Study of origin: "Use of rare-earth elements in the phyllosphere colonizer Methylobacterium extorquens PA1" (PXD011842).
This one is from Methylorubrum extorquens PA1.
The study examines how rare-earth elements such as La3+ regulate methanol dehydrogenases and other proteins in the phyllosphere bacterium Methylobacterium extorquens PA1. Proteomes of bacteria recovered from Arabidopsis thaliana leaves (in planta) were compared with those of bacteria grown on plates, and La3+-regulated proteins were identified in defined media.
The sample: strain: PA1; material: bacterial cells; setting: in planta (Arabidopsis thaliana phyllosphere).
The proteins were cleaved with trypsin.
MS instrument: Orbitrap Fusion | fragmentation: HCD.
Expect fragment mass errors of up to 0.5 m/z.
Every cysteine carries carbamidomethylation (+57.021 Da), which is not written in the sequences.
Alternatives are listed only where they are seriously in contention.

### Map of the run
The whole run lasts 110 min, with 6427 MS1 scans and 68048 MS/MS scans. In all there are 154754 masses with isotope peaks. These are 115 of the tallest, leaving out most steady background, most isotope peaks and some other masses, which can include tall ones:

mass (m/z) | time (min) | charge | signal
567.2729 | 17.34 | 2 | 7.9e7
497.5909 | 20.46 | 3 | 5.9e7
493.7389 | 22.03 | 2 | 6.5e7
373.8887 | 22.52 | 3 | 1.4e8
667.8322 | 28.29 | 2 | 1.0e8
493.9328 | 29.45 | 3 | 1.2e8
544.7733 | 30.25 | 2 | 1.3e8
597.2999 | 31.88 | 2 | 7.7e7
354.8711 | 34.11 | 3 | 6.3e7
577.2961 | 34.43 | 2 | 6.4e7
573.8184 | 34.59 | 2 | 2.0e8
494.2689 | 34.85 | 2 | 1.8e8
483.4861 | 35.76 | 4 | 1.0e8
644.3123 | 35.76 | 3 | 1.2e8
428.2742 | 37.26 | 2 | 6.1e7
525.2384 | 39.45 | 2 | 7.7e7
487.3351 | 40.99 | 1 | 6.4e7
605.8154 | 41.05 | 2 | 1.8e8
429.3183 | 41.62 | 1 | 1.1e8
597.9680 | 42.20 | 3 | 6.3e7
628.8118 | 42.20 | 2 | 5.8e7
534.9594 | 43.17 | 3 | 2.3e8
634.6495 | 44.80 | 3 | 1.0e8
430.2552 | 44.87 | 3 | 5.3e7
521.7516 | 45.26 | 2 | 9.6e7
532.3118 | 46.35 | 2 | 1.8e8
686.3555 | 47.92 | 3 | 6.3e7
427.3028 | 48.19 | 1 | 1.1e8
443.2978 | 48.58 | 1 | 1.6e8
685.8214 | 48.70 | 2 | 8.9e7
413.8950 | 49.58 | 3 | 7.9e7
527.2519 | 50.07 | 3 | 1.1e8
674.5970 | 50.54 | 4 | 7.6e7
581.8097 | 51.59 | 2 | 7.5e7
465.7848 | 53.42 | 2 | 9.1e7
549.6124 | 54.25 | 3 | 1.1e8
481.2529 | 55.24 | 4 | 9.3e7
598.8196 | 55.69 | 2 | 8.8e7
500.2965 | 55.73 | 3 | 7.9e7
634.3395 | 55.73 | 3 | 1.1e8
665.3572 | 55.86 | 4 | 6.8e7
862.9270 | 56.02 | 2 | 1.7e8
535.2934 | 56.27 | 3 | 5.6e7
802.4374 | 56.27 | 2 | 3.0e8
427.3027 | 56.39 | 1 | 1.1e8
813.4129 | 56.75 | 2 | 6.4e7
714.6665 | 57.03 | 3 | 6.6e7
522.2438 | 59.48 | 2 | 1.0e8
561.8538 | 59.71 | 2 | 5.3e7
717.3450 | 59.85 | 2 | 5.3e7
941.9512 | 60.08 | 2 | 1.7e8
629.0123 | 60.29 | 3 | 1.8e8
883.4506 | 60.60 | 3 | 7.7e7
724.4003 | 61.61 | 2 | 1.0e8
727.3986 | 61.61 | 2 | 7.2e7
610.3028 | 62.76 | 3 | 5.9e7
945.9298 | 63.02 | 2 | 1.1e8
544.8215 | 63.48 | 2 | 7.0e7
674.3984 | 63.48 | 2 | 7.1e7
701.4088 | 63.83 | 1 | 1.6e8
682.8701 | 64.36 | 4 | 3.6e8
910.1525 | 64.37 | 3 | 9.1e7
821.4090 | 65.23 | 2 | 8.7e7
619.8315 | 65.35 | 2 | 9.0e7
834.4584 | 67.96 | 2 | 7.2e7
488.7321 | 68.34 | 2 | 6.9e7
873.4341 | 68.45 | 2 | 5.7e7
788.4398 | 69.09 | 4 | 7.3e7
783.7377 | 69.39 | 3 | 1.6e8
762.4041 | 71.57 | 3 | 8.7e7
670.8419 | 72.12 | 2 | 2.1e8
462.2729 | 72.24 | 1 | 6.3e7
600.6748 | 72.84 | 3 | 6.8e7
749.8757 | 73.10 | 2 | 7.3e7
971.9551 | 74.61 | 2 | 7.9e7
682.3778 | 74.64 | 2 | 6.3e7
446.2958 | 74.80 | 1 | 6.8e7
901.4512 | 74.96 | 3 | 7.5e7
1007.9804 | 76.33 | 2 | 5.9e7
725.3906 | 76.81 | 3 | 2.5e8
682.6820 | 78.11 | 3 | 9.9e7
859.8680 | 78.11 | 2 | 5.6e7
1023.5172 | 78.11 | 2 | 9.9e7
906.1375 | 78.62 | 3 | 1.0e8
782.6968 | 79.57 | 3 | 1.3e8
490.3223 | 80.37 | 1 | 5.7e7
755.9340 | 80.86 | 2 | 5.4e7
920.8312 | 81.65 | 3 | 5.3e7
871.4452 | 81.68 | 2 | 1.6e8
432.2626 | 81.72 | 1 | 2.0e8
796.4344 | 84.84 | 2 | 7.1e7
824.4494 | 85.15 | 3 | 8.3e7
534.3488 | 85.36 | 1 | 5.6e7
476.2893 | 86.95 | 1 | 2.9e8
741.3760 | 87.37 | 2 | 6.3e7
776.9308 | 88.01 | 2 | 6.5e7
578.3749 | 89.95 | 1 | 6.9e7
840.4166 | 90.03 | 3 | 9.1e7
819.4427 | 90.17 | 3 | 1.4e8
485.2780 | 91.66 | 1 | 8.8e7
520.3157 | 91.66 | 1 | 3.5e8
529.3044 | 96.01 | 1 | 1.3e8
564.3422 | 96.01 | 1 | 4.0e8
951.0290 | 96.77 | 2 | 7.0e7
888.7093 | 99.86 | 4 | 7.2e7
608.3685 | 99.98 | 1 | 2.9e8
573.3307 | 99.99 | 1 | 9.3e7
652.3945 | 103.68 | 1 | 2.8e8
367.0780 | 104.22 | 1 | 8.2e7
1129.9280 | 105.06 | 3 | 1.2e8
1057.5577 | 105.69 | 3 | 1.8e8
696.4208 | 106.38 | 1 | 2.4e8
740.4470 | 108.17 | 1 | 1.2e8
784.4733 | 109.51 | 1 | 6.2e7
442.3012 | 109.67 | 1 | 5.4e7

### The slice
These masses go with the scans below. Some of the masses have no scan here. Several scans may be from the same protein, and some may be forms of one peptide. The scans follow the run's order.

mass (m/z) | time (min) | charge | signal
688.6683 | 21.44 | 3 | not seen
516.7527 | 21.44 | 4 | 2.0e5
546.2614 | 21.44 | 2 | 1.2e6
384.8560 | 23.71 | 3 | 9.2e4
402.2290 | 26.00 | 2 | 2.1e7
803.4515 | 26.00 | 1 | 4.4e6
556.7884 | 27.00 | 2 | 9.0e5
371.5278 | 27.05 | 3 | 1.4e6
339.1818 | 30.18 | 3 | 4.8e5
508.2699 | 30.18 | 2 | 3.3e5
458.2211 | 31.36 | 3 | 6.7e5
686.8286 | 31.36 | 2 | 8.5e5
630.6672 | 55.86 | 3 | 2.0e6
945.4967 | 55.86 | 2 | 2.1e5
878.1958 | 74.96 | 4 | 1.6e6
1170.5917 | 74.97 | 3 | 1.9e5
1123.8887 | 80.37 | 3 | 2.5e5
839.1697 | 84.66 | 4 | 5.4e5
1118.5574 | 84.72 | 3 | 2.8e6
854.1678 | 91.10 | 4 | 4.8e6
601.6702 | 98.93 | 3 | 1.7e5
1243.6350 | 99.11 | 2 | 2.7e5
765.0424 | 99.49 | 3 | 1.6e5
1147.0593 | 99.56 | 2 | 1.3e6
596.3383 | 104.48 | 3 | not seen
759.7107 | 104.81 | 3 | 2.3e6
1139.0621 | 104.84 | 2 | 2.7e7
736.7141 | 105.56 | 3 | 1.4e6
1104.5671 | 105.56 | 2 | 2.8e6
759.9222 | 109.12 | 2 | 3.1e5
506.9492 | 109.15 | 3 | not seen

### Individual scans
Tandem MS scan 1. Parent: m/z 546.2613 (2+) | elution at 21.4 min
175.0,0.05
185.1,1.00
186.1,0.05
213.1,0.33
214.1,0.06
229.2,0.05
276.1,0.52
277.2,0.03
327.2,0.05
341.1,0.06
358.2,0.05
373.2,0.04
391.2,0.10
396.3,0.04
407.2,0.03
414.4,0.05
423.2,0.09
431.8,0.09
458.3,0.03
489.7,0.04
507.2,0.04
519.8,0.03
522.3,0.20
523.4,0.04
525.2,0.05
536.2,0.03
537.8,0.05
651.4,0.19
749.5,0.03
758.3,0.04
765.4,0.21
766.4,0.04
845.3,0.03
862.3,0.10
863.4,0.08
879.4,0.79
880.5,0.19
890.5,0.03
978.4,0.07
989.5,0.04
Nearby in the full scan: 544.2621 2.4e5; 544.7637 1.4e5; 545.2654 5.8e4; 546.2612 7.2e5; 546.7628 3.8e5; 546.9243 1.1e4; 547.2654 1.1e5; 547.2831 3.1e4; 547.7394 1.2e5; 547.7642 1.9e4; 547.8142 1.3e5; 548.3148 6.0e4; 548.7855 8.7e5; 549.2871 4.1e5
What it could be:
- LVNNEMDTR: 99%
Source protein: Carbon starvation protein A (cstA, A0A2N9AT46, Methylorubrum extorquens)
Fragment matches: y1 = 175.0, a2 = 185.1, b2 = 213.1, y2 = 276.1, b3 = 327.2, y3-H2O = 373.2, y3 = 391.2, b4-H2O = 423.2, y8++ = 489.7, y4 = 522.3, y4 iso1 = 523.4, y5 = 651.4, y6 = 765.4, y6 iso1 = 766.4, y7-NH3 = 862.3, y7 = 879.4, y7 iso1 = 880.5, y8 = 978.4

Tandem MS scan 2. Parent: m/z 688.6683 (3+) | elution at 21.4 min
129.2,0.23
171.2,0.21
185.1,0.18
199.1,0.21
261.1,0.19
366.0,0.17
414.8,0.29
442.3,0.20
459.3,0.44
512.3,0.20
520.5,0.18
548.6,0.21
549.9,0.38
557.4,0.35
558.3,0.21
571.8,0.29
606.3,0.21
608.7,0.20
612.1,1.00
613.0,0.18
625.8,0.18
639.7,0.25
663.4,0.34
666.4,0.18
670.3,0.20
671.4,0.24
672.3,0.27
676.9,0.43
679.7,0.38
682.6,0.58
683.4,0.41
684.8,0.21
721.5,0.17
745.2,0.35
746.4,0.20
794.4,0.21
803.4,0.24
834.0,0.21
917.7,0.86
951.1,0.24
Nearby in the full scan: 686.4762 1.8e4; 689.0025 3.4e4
What it could be:
- ETPAHRHNDGLDYVPTNK: 90%
Source protein: Carbon starvation protein A (cstA, A0A2N9AT46, Methylorubrum extorquens)
Fragment matches: y2 = 261.1, y4-NH3 = 442.3, y4 = 459.3, y16+++ = 612.1, b12-H2O++ = 663.4, b12++ = 672.3, p-H2O+++ = 682.6, y6 = 721.5, b14-H2O++ = 794.4, b14++ = 803.4, y16++ = 917.7

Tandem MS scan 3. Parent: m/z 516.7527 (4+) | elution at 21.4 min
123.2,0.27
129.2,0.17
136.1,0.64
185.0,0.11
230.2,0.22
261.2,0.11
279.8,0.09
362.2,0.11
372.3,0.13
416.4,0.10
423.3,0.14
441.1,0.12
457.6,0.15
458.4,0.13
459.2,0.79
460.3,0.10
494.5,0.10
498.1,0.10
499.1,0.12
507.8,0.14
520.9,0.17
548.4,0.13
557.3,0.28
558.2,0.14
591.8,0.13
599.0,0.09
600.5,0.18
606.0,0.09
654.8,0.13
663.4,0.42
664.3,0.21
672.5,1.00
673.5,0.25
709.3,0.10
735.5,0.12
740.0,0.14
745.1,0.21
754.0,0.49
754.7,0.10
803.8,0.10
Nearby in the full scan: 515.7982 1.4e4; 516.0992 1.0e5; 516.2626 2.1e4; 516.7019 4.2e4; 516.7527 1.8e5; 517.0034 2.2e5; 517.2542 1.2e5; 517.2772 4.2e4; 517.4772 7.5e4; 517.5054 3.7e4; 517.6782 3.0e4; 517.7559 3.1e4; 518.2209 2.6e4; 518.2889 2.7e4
The same neutral mass as scan 2, at another charge and at about the same time. The peaks in common include that scan's b12++, b14++, y2 and y4.
What it could be:
- ETPAHRHNDGLDYVPTNK: 90%
Source protein: Carbon starvation protein A (cstA, A0A2N9AT46, Methylorubrum extorquens)
Fragment matches: Imm-Y = 136.1, y4++ = 230.2, y2 = 261.2, y5++ = 279.8, y3 = 362.2, y12+++ = 458.4, y4 = 459.2, y4 iso1 = 460.3, b9-H2O++ = 520.9, b12-H2O++ = 663.4, b12++ = 672.5, b13-H2O++ = 745.1, b13++ = 754.0, b14++ = 803.8

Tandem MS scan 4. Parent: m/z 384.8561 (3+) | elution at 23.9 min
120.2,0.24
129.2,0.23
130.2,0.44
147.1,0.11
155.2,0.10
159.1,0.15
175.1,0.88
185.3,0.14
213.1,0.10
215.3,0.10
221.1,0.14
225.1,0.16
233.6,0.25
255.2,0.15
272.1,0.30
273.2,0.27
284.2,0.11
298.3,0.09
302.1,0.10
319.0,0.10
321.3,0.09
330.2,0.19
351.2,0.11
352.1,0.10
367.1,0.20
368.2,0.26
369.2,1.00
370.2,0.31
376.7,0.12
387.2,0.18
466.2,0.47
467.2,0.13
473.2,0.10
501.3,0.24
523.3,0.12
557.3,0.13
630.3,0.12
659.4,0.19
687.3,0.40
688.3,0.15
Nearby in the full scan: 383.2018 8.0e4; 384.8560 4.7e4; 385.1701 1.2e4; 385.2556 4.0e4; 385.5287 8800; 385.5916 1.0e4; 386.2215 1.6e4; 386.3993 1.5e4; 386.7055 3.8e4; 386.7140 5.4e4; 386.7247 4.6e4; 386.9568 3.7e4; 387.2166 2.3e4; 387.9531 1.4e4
What it could be:
- DRDWGGPPPR: 99%
Source protein: Uncharacterized protein (TK0001_3328, A0A2N9ARY1, Methylorubrum extorquens)
Fragment matches: Imm-W = 159.1, y1 = 175.1, y3++ or b3-H2O++ = 185.3, y4++ = 233.6, y2 or b2 = 272.1, y3-H2O = 351.2, y3 = 369.2, y3 iso1 = 370.2, b3 = 387.2, y4 = 466.2, y4 iso1 = 467.2, y5 = 523.3, b5 = 630.3, b6 = 687.3, b6 iso1 = 688.3

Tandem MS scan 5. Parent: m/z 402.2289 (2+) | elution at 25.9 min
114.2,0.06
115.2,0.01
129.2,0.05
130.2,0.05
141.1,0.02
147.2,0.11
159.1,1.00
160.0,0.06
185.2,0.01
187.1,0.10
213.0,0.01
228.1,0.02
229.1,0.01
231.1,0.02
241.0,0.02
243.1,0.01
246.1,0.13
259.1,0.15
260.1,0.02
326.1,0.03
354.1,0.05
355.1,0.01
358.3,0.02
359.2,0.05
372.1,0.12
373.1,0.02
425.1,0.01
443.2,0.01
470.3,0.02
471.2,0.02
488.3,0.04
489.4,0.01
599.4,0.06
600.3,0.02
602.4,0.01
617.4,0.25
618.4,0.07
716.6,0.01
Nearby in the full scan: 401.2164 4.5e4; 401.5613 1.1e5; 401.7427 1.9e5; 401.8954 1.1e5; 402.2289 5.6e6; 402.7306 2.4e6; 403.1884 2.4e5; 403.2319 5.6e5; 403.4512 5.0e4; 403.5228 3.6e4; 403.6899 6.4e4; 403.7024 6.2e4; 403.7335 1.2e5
What it could be:
- SVEEIVK: 95%
Source protein: Superoxide dismutase (sodB, A0A1S1P2J3, Methylorubrum extorquens)
Fragment matches: y1-H2O = 129.2, y1 = 147.2, a2 = 159.1, b2 = 187.1, y2-H2O = 228.1, y2 = 246.1, y3 = 359.2, y4-NH3 = 471.2, y4 = 488.3, y4 iso1 = 489.4, y5-H2O = 599.4, y5 = 617.4, y5 iso1 = 618.4

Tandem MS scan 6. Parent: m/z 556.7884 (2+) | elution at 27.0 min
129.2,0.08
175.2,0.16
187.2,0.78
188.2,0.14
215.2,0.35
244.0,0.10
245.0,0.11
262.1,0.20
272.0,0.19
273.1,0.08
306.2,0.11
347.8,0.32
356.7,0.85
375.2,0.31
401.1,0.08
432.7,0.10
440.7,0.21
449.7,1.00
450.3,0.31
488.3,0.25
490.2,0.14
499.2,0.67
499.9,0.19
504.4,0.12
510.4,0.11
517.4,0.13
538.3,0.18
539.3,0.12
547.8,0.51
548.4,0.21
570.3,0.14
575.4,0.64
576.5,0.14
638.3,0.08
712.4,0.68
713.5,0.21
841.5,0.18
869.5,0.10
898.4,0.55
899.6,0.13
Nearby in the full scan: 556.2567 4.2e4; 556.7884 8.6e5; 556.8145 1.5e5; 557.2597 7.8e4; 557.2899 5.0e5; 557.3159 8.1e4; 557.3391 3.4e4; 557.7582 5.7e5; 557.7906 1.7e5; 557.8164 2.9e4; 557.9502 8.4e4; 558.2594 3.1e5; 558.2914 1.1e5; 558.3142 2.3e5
What it could be:
- DVGEHSIISR: 99%
Source protein: Carbon starvation protein A (cstA, A0A2N9AT46, Methylorubrum extorquens)
Fragment matches: y1 = 175.2, a2 = 187.2, b2 = 215.2, a3 or y2-H2O = 244.0, y2-NH3 = 245.0, y2 = 262.1, b3 = 272.0, y6++ = 356.7, y3 = 375.2, b4 = 401.1, y8++ = 449.7, y4 = 488.3, y9++ = 499.2, b5 = 538.3, p-H2O++ = 547.8, y5 = 575.4, y5 iso1 = 576.5, y6 = 712.4, y6 iso1 = 713.5, y7 = 841.5, y8 = 898.4, y8 iso1 = 899.6

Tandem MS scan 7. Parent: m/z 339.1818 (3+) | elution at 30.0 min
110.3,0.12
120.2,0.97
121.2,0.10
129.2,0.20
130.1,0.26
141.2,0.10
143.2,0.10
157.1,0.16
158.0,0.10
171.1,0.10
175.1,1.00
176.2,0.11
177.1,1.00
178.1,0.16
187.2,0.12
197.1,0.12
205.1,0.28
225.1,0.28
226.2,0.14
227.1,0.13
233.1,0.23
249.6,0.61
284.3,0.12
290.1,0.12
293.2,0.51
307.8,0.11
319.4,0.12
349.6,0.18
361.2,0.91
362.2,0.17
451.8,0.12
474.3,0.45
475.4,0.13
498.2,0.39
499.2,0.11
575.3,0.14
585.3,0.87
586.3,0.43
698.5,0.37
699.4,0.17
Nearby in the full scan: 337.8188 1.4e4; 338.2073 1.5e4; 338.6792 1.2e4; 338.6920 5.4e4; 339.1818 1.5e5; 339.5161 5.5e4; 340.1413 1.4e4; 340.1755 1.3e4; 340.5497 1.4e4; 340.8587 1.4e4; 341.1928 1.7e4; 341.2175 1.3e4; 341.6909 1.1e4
What it could be:
- IGFLSHADR: 99%
Source protein: Carbon starvation protein A (cstA, A0A2N9AT46, Methylorubrum extorquens)
Fragment matches: Imm-F = 120.2, a2 = 143.2, y1-H2O = 157.1, b2 = 171.1, y1 = 175.1, y4++ = 249.6, y5-H2O++ = 284.3, y2 = 290.1, y5++ = 293.2, b6-H2O++ = 319.4, y6++ = 349.6, y3 = 361.2, y3 iso1 = 362.2, y8++ = 451.8, y4 = 498.2, y4 iso1 = 499.2, y5 = 585.3, y5 iso1 = 586.3, y6 = 698.5, y6 iso1 = 699.4

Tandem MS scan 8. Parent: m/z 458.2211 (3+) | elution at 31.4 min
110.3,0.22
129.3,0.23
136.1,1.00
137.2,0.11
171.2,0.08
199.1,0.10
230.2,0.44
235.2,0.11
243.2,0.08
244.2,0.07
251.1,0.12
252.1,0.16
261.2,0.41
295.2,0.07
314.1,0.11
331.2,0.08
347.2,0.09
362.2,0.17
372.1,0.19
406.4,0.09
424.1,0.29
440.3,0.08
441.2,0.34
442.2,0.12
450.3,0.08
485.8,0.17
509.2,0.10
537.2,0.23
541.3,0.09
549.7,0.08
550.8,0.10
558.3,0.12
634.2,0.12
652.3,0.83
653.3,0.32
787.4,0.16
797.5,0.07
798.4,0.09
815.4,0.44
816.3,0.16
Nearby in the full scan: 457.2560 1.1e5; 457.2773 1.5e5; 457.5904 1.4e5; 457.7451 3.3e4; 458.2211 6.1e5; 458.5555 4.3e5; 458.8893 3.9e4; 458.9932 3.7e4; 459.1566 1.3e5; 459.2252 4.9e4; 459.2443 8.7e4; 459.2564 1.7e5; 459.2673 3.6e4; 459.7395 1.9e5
Against scan 3, the neutral mass is about 691.34 Da lighter. The peaks in common include scan 3's y2, y3 and y4++.
What it could be:
- HNDGLDYVPTNK: 99%
Source protein: Carbon starvation protein A (cstA, A0A2N9AT46, Methylorubrum extorquens)
Fragment matches: Imm-Y = 136.1, y4++ = 230.2, b2-NH3 = 235.2, y2-H2O = 243.2, b2 = 252.1, y2 = 261.2, y3 = 362.2, b4 = 424.1, y4-H2O = 441.2, a5 = 509.2, b5 = 537.2, y5-NH3 = 541.3, y5 = 558.3, b6-H2O = 634.2, b6 = 652.3, b6 iso1 = 653.3, b7-H2O = 797.5, b7 = 815.4, b7 iso1 = 816.3

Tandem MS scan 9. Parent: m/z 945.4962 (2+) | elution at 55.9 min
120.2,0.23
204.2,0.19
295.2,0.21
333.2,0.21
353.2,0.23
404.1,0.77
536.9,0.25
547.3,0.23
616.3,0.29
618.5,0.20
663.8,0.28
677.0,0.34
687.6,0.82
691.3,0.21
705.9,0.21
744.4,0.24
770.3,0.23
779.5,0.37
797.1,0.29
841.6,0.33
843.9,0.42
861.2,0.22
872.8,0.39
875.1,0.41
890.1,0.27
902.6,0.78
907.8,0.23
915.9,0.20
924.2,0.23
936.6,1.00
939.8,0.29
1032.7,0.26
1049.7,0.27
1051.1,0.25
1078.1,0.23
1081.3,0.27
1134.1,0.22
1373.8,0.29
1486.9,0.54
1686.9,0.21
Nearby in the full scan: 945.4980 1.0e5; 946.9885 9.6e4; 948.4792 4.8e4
What it could be:
- IGFLSHADRFSAAIAEGK: 90%
Source protein: Carbon starvation protein A (cstA, A0A2N9AT46, Methylorubrum extorquens)
Fragment matches: Imm-F = 120.2, y2 = 204.2, y3 = 333.2, y4 = 404.1, y12++ = 618.5, b15++ = 779.5, b8 = 841.6, b16++ = 843.9, b17++ = 872.8, p-H2O++ = 936.6, y10-NH3 = 1032.7, y10 = 1049.7, b13 = 1373.8, b14 = 1486.9, b16 = 1686.9

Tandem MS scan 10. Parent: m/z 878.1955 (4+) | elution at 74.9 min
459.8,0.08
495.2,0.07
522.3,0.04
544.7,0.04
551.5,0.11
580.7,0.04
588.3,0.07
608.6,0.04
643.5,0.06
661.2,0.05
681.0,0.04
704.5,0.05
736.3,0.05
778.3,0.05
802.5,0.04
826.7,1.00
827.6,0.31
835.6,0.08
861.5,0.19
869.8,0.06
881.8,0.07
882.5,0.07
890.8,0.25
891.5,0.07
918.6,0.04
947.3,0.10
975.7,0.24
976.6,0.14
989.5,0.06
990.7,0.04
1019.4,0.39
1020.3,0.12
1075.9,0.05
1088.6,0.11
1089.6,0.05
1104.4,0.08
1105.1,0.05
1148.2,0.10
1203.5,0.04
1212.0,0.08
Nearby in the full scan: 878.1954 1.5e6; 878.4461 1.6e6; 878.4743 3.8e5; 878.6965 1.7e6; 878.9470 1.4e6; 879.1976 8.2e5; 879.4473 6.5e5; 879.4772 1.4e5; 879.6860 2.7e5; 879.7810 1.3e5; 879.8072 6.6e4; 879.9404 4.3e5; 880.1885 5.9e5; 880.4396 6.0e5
What it could be:
- RAMGLNCDAVQSGISGLQPFSCPLPSPRPLGAR: 99%
Source protein: Uncharacterized protein (TK0001_3328, A0A2N9ARY1, Methylorubrum extorquens)
Fragment matches: b8++ = 459.8, b6 = 643.5, b13++ = 681.0, y13++ = 704.5, y15++ = 826.7, y16++ = 890.8, b8 = 918.6, y17++ = 947.3, y18++ = 975.7, b9 = 989.5, b9 iso1 = 990.7, y19++ = 1019.4, y20++ = 1075.9, b10 = 1088.6, b10 iso1 = 1089.6, y21++ = 1104.4, y23++ = 1212.0

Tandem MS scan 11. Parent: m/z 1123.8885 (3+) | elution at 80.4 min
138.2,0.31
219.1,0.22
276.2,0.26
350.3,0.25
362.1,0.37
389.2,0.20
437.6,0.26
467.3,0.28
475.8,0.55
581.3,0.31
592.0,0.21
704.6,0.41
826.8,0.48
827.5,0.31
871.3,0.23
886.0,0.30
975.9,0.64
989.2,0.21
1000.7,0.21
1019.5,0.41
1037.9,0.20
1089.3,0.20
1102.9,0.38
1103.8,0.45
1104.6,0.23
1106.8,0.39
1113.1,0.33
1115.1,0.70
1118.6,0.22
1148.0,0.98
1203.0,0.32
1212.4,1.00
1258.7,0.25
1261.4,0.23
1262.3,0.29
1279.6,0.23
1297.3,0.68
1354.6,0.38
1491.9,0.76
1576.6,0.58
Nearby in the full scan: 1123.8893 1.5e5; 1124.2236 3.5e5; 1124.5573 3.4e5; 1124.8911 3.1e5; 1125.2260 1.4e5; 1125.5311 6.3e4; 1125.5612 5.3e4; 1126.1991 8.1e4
Compared with scan 10, this peptide measures about 140.11 Da lighter. The peaks in common include scan 10's y13++, y18++ and y19++.
What it could be:
- AM(ox)GLNCDAVQSGISGLQPFSCPLPSPRPLGAR: 90%
Source protein: Uncharacterized protein (TK0001_3328, A0A2N9ARY1, Methylorubrum extorquens)
Fragment matches: b2 = 219.1, b3 = 276.2, b4 = 389.2, y9++ = 475.8, y13++ = 704.6, y18++ = 975.9, y19++ = 1019.5, y21++ = 1103.8, y22++ = 1148.0, y24++ = 1261.4, y26++ = 1354.6, y30++ = 1576.6

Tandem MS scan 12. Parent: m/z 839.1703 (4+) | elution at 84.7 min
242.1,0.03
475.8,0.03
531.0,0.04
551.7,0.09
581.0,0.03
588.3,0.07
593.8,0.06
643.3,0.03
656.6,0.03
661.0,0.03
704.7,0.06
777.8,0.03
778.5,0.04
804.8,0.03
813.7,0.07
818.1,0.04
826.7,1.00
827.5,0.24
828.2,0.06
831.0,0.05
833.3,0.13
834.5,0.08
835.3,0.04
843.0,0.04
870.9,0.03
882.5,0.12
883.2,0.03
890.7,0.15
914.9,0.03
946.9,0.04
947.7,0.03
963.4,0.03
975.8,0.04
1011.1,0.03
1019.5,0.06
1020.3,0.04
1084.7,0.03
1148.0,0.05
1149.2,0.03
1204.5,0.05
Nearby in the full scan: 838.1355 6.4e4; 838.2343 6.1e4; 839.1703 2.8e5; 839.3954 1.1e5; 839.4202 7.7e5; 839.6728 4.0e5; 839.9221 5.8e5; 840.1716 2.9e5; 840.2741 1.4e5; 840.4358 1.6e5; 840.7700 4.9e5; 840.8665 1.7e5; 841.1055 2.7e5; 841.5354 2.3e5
Against scan 10, the neutral mass is about 156.10 Da lighter. Shared peaks include that scan's y15++, y16++, y17++ and y18++. Moved by the same mass: that scan's b9 to 833.3 (b8 here).
What it could be:
- AMGLNCDAVQSGISGLQPFSCPLPSPRPLGAR: 90%
Source protein: Uncharacterized protein (TK0001_3328, A0A2N9ARY1, Methylorubrum extorquens)
Fragment matches: b3-H2O = 242.1, y9++ = 475.8, y11++ = 581.0, y12++ = 661.0, y15++ = 826.7, b8 = 833.3, b17-H2O++ = 843.0, y16++ = 890.7, y17++ = 946.9, y18++ = 975.8, b12 = 1204.5

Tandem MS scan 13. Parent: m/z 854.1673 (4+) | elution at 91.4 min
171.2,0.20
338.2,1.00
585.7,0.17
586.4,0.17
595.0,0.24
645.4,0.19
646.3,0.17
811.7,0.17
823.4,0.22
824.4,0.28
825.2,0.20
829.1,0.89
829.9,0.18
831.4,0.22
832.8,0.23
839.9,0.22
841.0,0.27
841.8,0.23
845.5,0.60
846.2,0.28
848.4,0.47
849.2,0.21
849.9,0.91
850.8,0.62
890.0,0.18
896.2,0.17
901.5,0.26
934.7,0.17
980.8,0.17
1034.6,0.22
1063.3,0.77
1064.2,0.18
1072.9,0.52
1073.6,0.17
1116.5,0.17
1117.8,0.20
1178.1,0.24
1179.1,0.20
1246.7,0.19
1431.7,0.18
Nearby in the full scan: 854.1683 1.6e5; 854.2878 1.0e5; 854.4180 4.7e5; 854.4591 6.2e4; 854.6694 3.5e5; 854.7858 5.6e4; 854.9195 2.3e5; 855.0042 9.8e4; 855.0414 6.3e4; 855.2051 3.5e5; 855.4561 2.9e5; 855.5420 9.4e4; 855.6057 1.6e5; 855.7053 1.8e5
What it could be:
- TPN(deam)GENPLVHGATPILGVDVWEHSYYIDYR: 60%
- TPNGEN(deam)PLVHGATPILGVDVWEHSYYIDYR: 10%
Source protein: Superoxide dismutase (sodB, A0A1S1P2J3, Methylorubrum extorquens), if the peptide is right
Fragment matches for the leading candidate: a2 = 171.2, y2 = 338.2, b12++ = 595.0, b13++ = 645.4, y12++ = 823.4, b8 = 824.4, y21+++ = 831.4, p-H2O++++ = 849.9, y14++ = 901.5, y27+++ = 1034.6, y17++ = 1063.3, y28+++ = 1072.9, y8 = 1116.5, y10 = 1431.7

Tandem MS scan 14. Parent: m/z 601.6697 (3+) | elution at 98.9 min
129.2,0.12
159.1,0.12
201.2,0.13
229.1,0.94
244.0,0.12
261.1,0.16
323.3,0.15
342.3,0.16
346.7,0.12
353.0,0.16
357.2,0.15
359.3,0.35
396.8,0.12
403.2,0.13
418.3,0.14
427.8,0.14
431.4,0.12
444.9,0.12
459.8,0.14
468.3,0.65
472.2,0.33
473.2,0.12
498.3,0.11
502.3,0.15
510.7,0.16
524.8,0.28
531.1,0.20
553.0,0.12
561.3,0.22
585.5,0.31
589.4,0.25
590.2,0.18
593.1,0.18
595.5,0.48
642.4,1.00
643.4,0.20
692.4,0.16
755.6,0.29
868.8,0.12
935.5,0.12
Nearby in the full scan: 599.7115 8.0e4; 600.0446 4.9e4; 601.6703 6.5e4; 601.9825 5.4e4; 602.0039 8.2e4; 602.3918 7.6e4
What it could be:
- AGRFM(ox)LQDLLGLLSPR: 99%
Source protein: Carbon starvation protein A (cstA, A0A2N9AT46, Methylorubrum extorquens)
Fragment matches: b2 = 129.2, y3-NH3 = 342.3, b6++ = 346.7, y3 = 359.3, b8++ = 468.3, y4 = 472.2, y4 iso1 = 473.2, b9++ = 524.8, b5-H2O = 561.3, y5 = 585.5, y6 = 642.4, y6 iso1 = 643.4, b6 = 692.4, y7 = 755.6, y8 = 868.8, b8 = 935.5

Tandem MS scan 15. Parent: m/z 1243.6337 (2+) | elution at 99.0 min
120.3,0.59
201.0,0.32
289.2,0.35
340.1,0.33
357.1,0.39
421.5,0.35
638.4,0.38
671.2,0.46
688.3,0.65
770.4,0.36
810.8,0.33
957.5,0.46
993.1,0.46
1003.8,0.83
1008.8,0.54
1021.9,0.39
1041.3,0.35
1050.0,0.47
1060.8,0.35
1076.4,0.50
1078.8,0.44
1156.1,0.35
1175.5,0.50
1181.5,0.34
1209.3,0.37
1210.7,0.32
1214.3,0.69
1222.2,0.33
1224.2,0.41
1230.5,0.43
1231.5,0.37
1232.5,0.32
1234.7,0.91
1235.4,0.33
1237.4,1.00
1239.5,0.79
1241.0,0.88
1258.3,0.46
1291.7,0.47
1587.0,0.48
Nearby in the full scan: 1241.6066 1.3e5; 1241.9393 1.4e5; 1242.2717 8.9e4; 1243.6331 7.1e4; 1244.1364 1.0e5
What it could be:
- AFIENLVNWEYVEKLYGEAKA: 60%
Source protein: Superoxide dismutase (sodB, A0A1S1P2J3, Methylorubrum extorquens), if the peptide is right
Fragment matches: Imm-F = 120.3, y3 = 289.2, y6 = 638.4, b6 = 688.3, y9 = 1008.8, p-H2O++ = 1234.7

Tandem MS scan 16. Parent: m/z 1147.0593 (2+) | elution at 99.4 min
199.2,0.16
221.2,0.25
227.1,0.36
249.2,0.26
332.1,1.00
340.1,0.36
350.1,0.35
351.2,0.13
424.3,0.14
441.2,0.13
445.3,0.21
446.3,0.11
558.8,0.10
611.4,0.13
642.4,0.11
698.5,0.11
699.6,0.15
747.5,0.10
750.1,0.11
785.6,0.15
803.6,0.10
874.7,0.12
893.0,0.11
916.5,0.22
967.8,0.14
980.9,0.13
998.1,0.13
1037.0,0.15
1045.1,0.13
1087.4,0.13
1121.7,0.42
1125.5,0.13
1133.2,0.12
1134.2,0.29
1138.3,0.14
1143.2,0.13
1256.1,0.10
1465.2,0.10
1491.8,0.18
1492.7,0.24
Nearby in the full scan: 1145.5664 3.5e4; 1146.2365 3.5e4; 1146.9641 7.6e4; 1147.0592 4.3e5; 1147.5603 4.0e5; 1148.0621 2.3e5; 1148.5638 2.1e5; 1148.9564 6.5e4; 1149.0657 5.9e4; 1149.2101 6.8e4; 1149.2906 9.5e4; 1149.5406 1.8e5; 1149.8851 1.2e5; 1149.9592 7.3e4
What it could be:
- TFTLPELPYAYDALGPYM(ox)SK: 90%
Source protein: Superoxide dismutase (sodB, A0A1S1P2J3, Methylorubrum extorquens)
Fragment matches: a2 = 221.2, b2 = 249.2, b3-H2O = 332.1, b3 = 350.1, b4-H2O = 445.3, y6 = 698.5, p-H2O++ = 1138.3, y13 = 1491.8

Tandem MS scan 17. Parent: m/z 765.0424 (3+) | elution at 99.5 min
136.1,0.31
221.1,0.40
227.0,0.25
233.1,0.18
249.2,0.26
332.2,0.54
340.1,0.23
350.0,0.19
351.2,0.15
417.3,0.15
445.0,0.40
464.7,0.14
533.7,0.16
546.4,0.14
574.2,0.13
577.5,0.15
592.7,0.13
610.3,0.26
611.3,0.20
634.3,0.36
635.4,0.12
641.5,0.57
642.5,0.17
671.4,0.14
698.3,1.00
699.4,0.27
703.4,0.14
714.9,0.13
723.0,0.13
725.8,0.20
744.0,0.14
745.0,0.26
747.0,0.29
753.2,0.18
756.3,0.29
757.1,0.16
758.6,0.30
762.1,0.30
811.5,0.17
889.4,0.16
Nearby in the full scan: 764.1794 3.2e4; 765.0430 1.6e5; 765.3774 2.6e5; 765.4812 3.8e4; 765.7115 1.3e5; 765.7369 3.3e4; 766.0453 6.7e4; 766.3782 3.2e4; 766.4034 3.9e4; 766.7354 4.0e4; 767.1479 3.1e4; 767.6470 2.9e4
What it could be:
- TFTLPELPYAYDALGPYM(ox)SK: 90%
Source protein: Superoxide dismutase (sodB, A0A1S1P2J3, Methylorubrum extorquens)
Fragment matches: Imm-Y = 136.1, a2 = 221.1, b2 = 249.2, b3-H2O = 332.2, y5 = 641.5, y5 iso1 = 642.5, b6-H2O = 671.4, y6 = 698.3, y6 iso1 = 699.4, y7 = 811.5

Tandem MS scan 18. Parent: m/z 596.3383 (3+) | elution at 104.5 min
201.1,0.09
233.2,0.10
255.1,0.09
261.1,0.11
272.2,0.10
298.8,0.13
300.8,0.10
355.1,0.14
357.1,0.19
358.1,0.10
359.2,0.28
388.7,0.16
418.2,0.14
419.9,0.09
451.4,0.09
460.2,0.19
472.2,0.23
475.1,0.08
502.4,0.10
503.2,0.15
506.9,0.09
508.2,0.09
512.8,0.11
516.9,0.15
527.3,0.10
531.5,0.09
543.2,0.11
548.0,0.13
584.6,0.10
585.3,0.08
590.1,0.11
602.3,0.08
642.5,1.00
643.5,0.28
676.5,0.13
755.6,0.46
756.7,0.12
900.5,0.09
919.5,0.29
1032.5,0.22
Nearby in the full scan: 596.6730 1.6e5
Compared with scan 14, the neutral mass is about 15.99 Da lighter. Recurring here: scan 14's y3, y4, y5, y6 and y7. Shifted by that mass, divided by the ion's charge: that scan's b6 to 676.5, b8 to 919.5, b8++ to 460.2, b9++ to 516.9.
What it could be:
- AGRFMLQDLLGLLSPR: 99%
Source protein: Carbon starvation protein A (cstA, A0A2N9AT46, Methylorubrum extorquens)
Fragment matches: y2-NH3 = 255.1, y2 = 272.2, y3 = 359.2, b8-H2O++ = 451.4, b8++ = 460.2, y4 = 472.2, b9++ = 516.9, y5 = 585.3, b11++ = 602.3, y6 = 642.5, y6 iso1 = 643.5, b6 = 676.5, y7 = 755.6, y7 iso1 = 756.7, b8 = 919.5, b9 = 1032.5

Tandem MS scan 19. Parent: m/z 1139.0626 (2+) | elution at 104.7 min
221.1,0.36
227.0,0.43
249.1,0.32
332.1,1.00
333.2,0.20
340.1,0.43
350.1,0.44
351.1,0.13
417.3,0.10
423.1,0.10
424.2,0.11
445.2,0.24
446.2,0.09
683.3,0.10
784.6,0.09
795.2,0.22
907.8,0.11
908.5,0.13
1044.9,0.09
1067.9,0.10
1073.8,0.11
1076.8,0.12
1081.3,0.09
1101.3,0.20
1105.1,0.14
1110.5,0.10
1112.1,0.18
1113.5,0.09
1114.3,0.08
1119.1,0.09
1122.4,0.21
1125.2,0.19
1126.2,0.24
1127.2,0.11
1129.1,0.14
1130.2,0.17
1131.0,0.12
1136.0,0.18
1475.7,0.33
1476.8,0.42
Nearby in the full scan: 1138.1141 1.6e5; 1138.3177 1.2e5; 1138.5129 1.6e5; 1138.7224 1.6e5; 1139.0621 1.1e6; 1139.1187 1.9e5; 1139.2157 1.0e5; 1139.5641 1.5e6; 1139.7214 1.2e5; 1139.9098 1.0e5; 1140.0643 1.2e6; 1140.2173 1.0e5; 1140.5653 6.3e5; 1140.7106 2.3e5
Relative to scan 16, the neutral mass is about 15.99 Da lighter. The peaks in common include scan 16's b2 and b3. Moved by the same mass: scan 16's y13 to 1475.7.
What it could be:
- TFTLPELPYAYDALGPYMSK: 90%
Source protein: Superoxide dismutase (sodB, A0A1S1P2J3, Methylorubrum extorquens)
Fragment matches: a2 = 221.1, b2 = 249.1, b3-H2O = 332.1, b3 = 350.1, b3 iso1 = 351.1, b4-H2O = 445.2, b4-H2O iso1 = 446.2, b7-H2O = 784.6, y7 or y14++ = 795.2, y16++ = 907.8, p-H2O++ = 1130.2, y13 = 1475.7

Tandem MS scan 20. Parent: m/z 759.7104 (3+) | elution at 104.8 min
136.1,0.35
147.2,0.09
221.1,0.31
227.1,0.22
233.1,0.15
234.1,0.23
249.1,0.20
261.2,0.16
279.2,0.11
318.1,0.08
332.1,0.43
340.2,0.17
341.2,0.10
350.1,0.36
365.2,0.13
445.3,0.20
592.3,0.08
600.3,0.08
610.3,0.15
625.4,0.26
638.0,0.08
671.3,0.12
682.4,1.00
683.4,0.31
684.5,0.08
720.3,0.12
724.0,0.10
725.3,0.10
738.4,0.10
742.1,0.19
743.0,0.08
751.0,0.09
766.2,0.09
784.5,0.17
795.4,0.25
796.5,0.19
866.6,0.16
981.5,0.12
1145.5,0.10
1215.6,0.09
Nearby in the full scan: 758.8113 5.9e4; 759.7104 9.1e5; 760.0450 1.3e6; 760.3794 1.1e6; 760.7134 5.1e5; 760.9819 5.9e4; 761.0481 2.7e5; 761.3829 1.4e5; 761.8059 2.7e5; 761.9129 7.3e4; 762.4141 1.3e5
Against scan 16, the neutral mass is about 15.99 Da lighter. Shared peaks include that scan's b2 and b3. Shifted by that mass: that scan's y6 to 682.4.
What it could be:
- TFTLPELPYAYDALGPYMSK: 99%
Source protein: Superoxide dismutase (sodB, A0A1S1P2J3, Methylorubrum extorquens)
Fragment matches: Imm-Y = 136.1, y1 = 147.2, a2 = 221.1, y2 = 234.1, b2 = 249.1, b3-H2O = 332.1, b3 = 350.1, y3 = 365.2, b4-H2O = 445.3, y5 = 625.4, b6-H2O = 671.3, y6 = 682.4, y6 iso1 = 683.4, y13++ = 738.4, b13++ = 742.1, b7-H2O = 784.5, y7 = 795.4, y8 or b16-H2O++ = 866.6, y9 = 981.5, y11 = 1215.6

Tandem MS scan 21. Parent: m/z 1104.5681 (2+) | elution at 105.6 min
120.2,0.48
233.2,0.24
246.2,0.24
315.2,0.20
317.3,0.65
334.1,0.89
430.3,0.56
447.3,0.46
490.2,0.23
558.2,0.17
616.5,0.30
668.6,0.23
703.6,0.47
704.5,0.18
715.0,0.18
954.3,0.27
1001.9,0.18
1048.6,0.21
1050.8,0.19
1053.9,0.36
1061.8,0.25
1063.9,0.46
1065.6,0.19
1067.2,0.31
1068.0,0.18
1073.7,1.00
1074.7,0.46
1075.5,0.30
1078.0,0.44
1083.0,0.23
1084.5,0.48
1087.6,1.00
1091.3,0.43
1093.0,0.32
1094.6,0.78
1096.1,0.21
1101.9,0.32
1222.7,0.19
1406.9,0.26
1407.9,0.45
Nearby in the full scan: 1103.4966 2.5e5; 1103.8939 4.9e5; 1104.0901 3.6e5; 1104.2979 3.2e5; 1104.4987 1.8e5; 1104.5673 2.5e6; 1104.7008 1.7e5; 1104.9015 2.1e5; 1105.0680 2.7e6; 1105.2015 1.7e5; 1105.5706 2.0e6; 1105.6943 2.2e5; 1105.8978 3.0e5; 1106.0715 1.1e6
What it could be:
- ADFIQAGVGQFGSGWAWLAVK: 90%
Source protein: Superoxide dismutase (sodB, A0A1S1P2J3, Methylorubrum extorquens)
Fragment matches: Imm-F = 120.2, y2 = 246.2, y3 = 317.3, b3 = 334.1, y4 = 430.3, b4 = 447.3, b5-NH3 = 558.2, y5 = 616.5, b7 = 703.6, b7 iso1 = 704.5, y13 = 1406.9

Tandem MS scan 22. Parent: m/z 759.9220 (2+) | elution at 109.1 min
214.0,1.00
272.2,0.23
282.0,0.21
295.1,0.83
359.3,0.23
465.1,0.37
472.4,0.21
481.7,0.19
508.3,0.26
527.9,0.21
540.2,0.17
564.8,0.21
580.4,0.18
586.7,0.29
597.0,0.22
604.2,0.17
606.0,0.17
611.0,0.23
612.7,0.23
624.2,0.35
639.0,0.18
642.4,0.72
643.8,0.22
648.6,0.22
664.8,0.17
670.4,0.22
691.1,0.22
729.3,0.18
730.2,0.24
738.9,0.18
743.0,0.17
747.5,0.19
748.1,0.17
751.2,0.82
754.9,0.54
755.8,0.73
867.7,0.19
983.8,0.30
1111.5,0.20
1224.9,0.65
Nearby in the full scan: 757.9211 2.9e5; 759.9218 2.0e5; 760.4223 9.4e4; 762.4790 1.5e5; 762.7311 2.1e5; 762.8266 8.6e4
Compared with scan 14, this peptide measures about 284.16 Da lighter. Shared peaks include that scan's y3, y4, y6 and y7.
What it could be:
- FM(ox)LQDLLGLLSPR: 99%
Source protein: Carbon starvation protein A (cstA, A0A2N9AT46, Methylorubrum extorquens)
Fragment matches: y2 = 272.2, b2 = 295.1, y3 = 359.3, y4 = 472.4, a4 = 508.3, y11-H2O++ = 604.2, y6 = 642.4, b6-NH3 = 747.5, p-H2O++ = 751.2, y7 = 755.8, y9 = 983.8, y11 = 1224.9

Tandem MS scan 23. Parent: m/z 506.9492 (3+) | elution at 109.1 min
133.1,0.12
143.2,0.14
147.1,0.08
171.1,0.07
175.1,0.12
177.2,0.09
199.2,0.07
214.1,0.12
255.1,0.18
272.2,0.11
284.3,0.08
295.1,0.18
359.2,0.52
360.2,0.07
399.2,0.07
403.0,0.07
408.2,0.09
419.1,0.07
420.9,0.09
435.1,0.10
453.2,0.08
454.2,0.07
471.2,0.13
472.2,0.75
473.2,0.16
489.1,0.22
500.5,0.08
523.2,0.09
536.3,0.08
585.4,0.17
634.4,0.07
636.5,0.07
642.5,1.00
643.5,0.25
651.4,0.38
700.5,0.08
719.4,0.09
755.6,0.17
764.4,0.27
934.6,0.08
Same neutral mass as scan 22, in a different charge state and at about the same time. The peaks in common include scan 22's b2, y2, y3, y4, y6 and y7.
What it could be:
- FM(ox)LQDLLGLLSPR: 99%
Source protein: Carbon starvation protein A (cstA, A0A2N9AT46, Methylorubrum extorquens)
Fragment matches: y1 = 175.1, y2-NH3 = 255.1, y2 = 272.2, b2 = 295.1, y3 = 359.2, y3 iso1 = 360.2, b3 = 408.2, y8++ = 435.1, y4 = 472.2, y4 iso1 = 473.2, b4 = 536.3, y5 = 585.4, b5-NH3 = 634.4, y6 = 642.5, y6 iso1 = 643.5, b5 = 651.4, y7 = 755.6, b6 = 764.4, b8 = 934.6

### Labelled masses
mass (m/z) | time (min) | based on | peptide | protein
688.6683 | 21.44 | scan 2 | ETPAHRHNDGLDYVPTNK | cstA
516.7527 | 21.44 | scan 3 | ETPAHRHNDGLDYVPTNK | cstA
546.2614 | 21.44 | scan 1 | LVNNEMDTR | cstA
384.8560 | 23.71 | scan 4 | DRDWGGPPPR | Uncharacterized protein (A0A2N9ARY1)
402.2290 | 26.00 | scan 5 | SVEEIVK | sodB
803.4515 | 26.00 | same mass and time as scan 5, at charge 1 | SVEEIVK | sodB
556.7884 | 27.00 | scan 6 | DVGEHSIISR | cstA
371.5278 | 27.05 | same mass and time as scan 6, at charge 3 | DVGEHSIISR | cstA
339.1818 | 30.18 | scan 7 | IGFLSHADR | cstA
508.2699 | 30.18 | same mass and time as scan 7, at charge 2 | IGFLSHADR | cstA
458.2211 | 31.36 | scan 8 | HNDGLDYVPTNK | cstA
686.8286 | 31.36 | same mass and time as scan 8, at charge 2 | HNDGLDYVPTNK | cstA
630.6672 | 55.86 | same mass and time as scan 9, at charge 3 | IGFLSHADRFSAAIAEGK | cstA
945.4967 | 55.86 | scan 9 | IGFLSHADRFSAAIAEGK | cstA
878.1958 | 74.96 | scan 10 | RAMGLNCDAVQSGISGLQPFSCPLPSPRPLGAR | Uncharacterized protein (A0A2N9ARY1)
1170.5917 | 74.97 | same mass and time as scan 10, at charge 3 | RAMGLNCDAVQSGISGLQPFSCPLPSPRPLGAR | Uncharacterized protein (A0A2N9ARY1)
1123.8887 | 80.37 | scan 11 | AM(ox)GLNCDAVQSGISGLQPFSCPLPSPRPLGAR | Uncharacterized protein (A0A2N9ARY1)
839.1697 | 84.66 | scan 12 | AMGLNCDAVQSGISGLQPFSCPLPSPRPLGAR | Uncharacterized protein (A0A2N9ARY1)
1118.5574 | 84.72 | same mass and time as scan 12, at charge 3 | AMGLNCDAVQSGISGLQPFSCPLPSPRPLGAR | Uncharacterized protein (A0A2N9ARY1)
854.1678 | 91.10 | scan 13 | TPN(deam)GENPLVHGATPILGVDVWEHSYYIDYR (uncertain) | sodB, if the peptide is right
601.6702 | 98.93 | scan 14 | AGRFM(ox)LQDLLGLLSPR | cstA
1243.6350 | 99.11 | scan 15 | AFIENLVNWEYVEKLYGEAKA (uncertain) | sodB, if the peptide is right
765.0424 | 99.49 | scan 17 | TFTLPELPYAYDALGPYM(ox)SK | sodB
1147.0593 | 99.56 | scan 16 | TFTLPELPYAYDALGPYM(ox)SK | sodB
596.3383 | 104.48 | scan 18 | AGRFMLQDLLGLLSPR | cstA
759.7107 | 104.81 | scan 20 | TFTLPELPYAYDALGPYMSK | sodB
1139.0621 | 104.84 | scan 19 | TFTLPELPYAYDALGPYMSK | sodB
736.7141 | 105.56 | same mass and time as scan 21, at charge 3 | ADFIQAGVGQFGSGWAWLAVK | sodB
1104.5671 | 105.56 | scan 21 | ADFIQAGVGQFGSGWAWLAVK | sodB
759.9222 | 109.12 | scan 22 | FM(ox)LQDLLGLLSPR | cstA
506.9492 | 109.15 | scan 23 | FM(ox)LQDLLGLLSPR | cstA

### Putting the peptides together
- Scans 1, 2, 3, 6, 7, 8, 9, 14, 18, 22 and 23: 8 peptides of Carbon starvation protein A (cstA, A0A2N9AT46, Methylorubrum extorquens). These scans cover residues 68-85, 353-361, 429-438, 488-503 and 603-620 of its 685 residues.
- Scans 4, 10, 11 and 12: 3 peptides of Uncharacterized protein (TK0001_3328, A0A2N9ARY1, Methylorubrum extorquens). These scans cover residues 44-86 of its 108 residues.
- Scans 5, 16, 17, 19, 20 and 21: 3 peptides of Superoxide dismutase (sodB, A0A1S1P2J3, Methylorubrum extorquens). These scans cover residues 2-21, 52-58 and 112-132 of its 199 residues. Scans 13 and 15 may belong here too.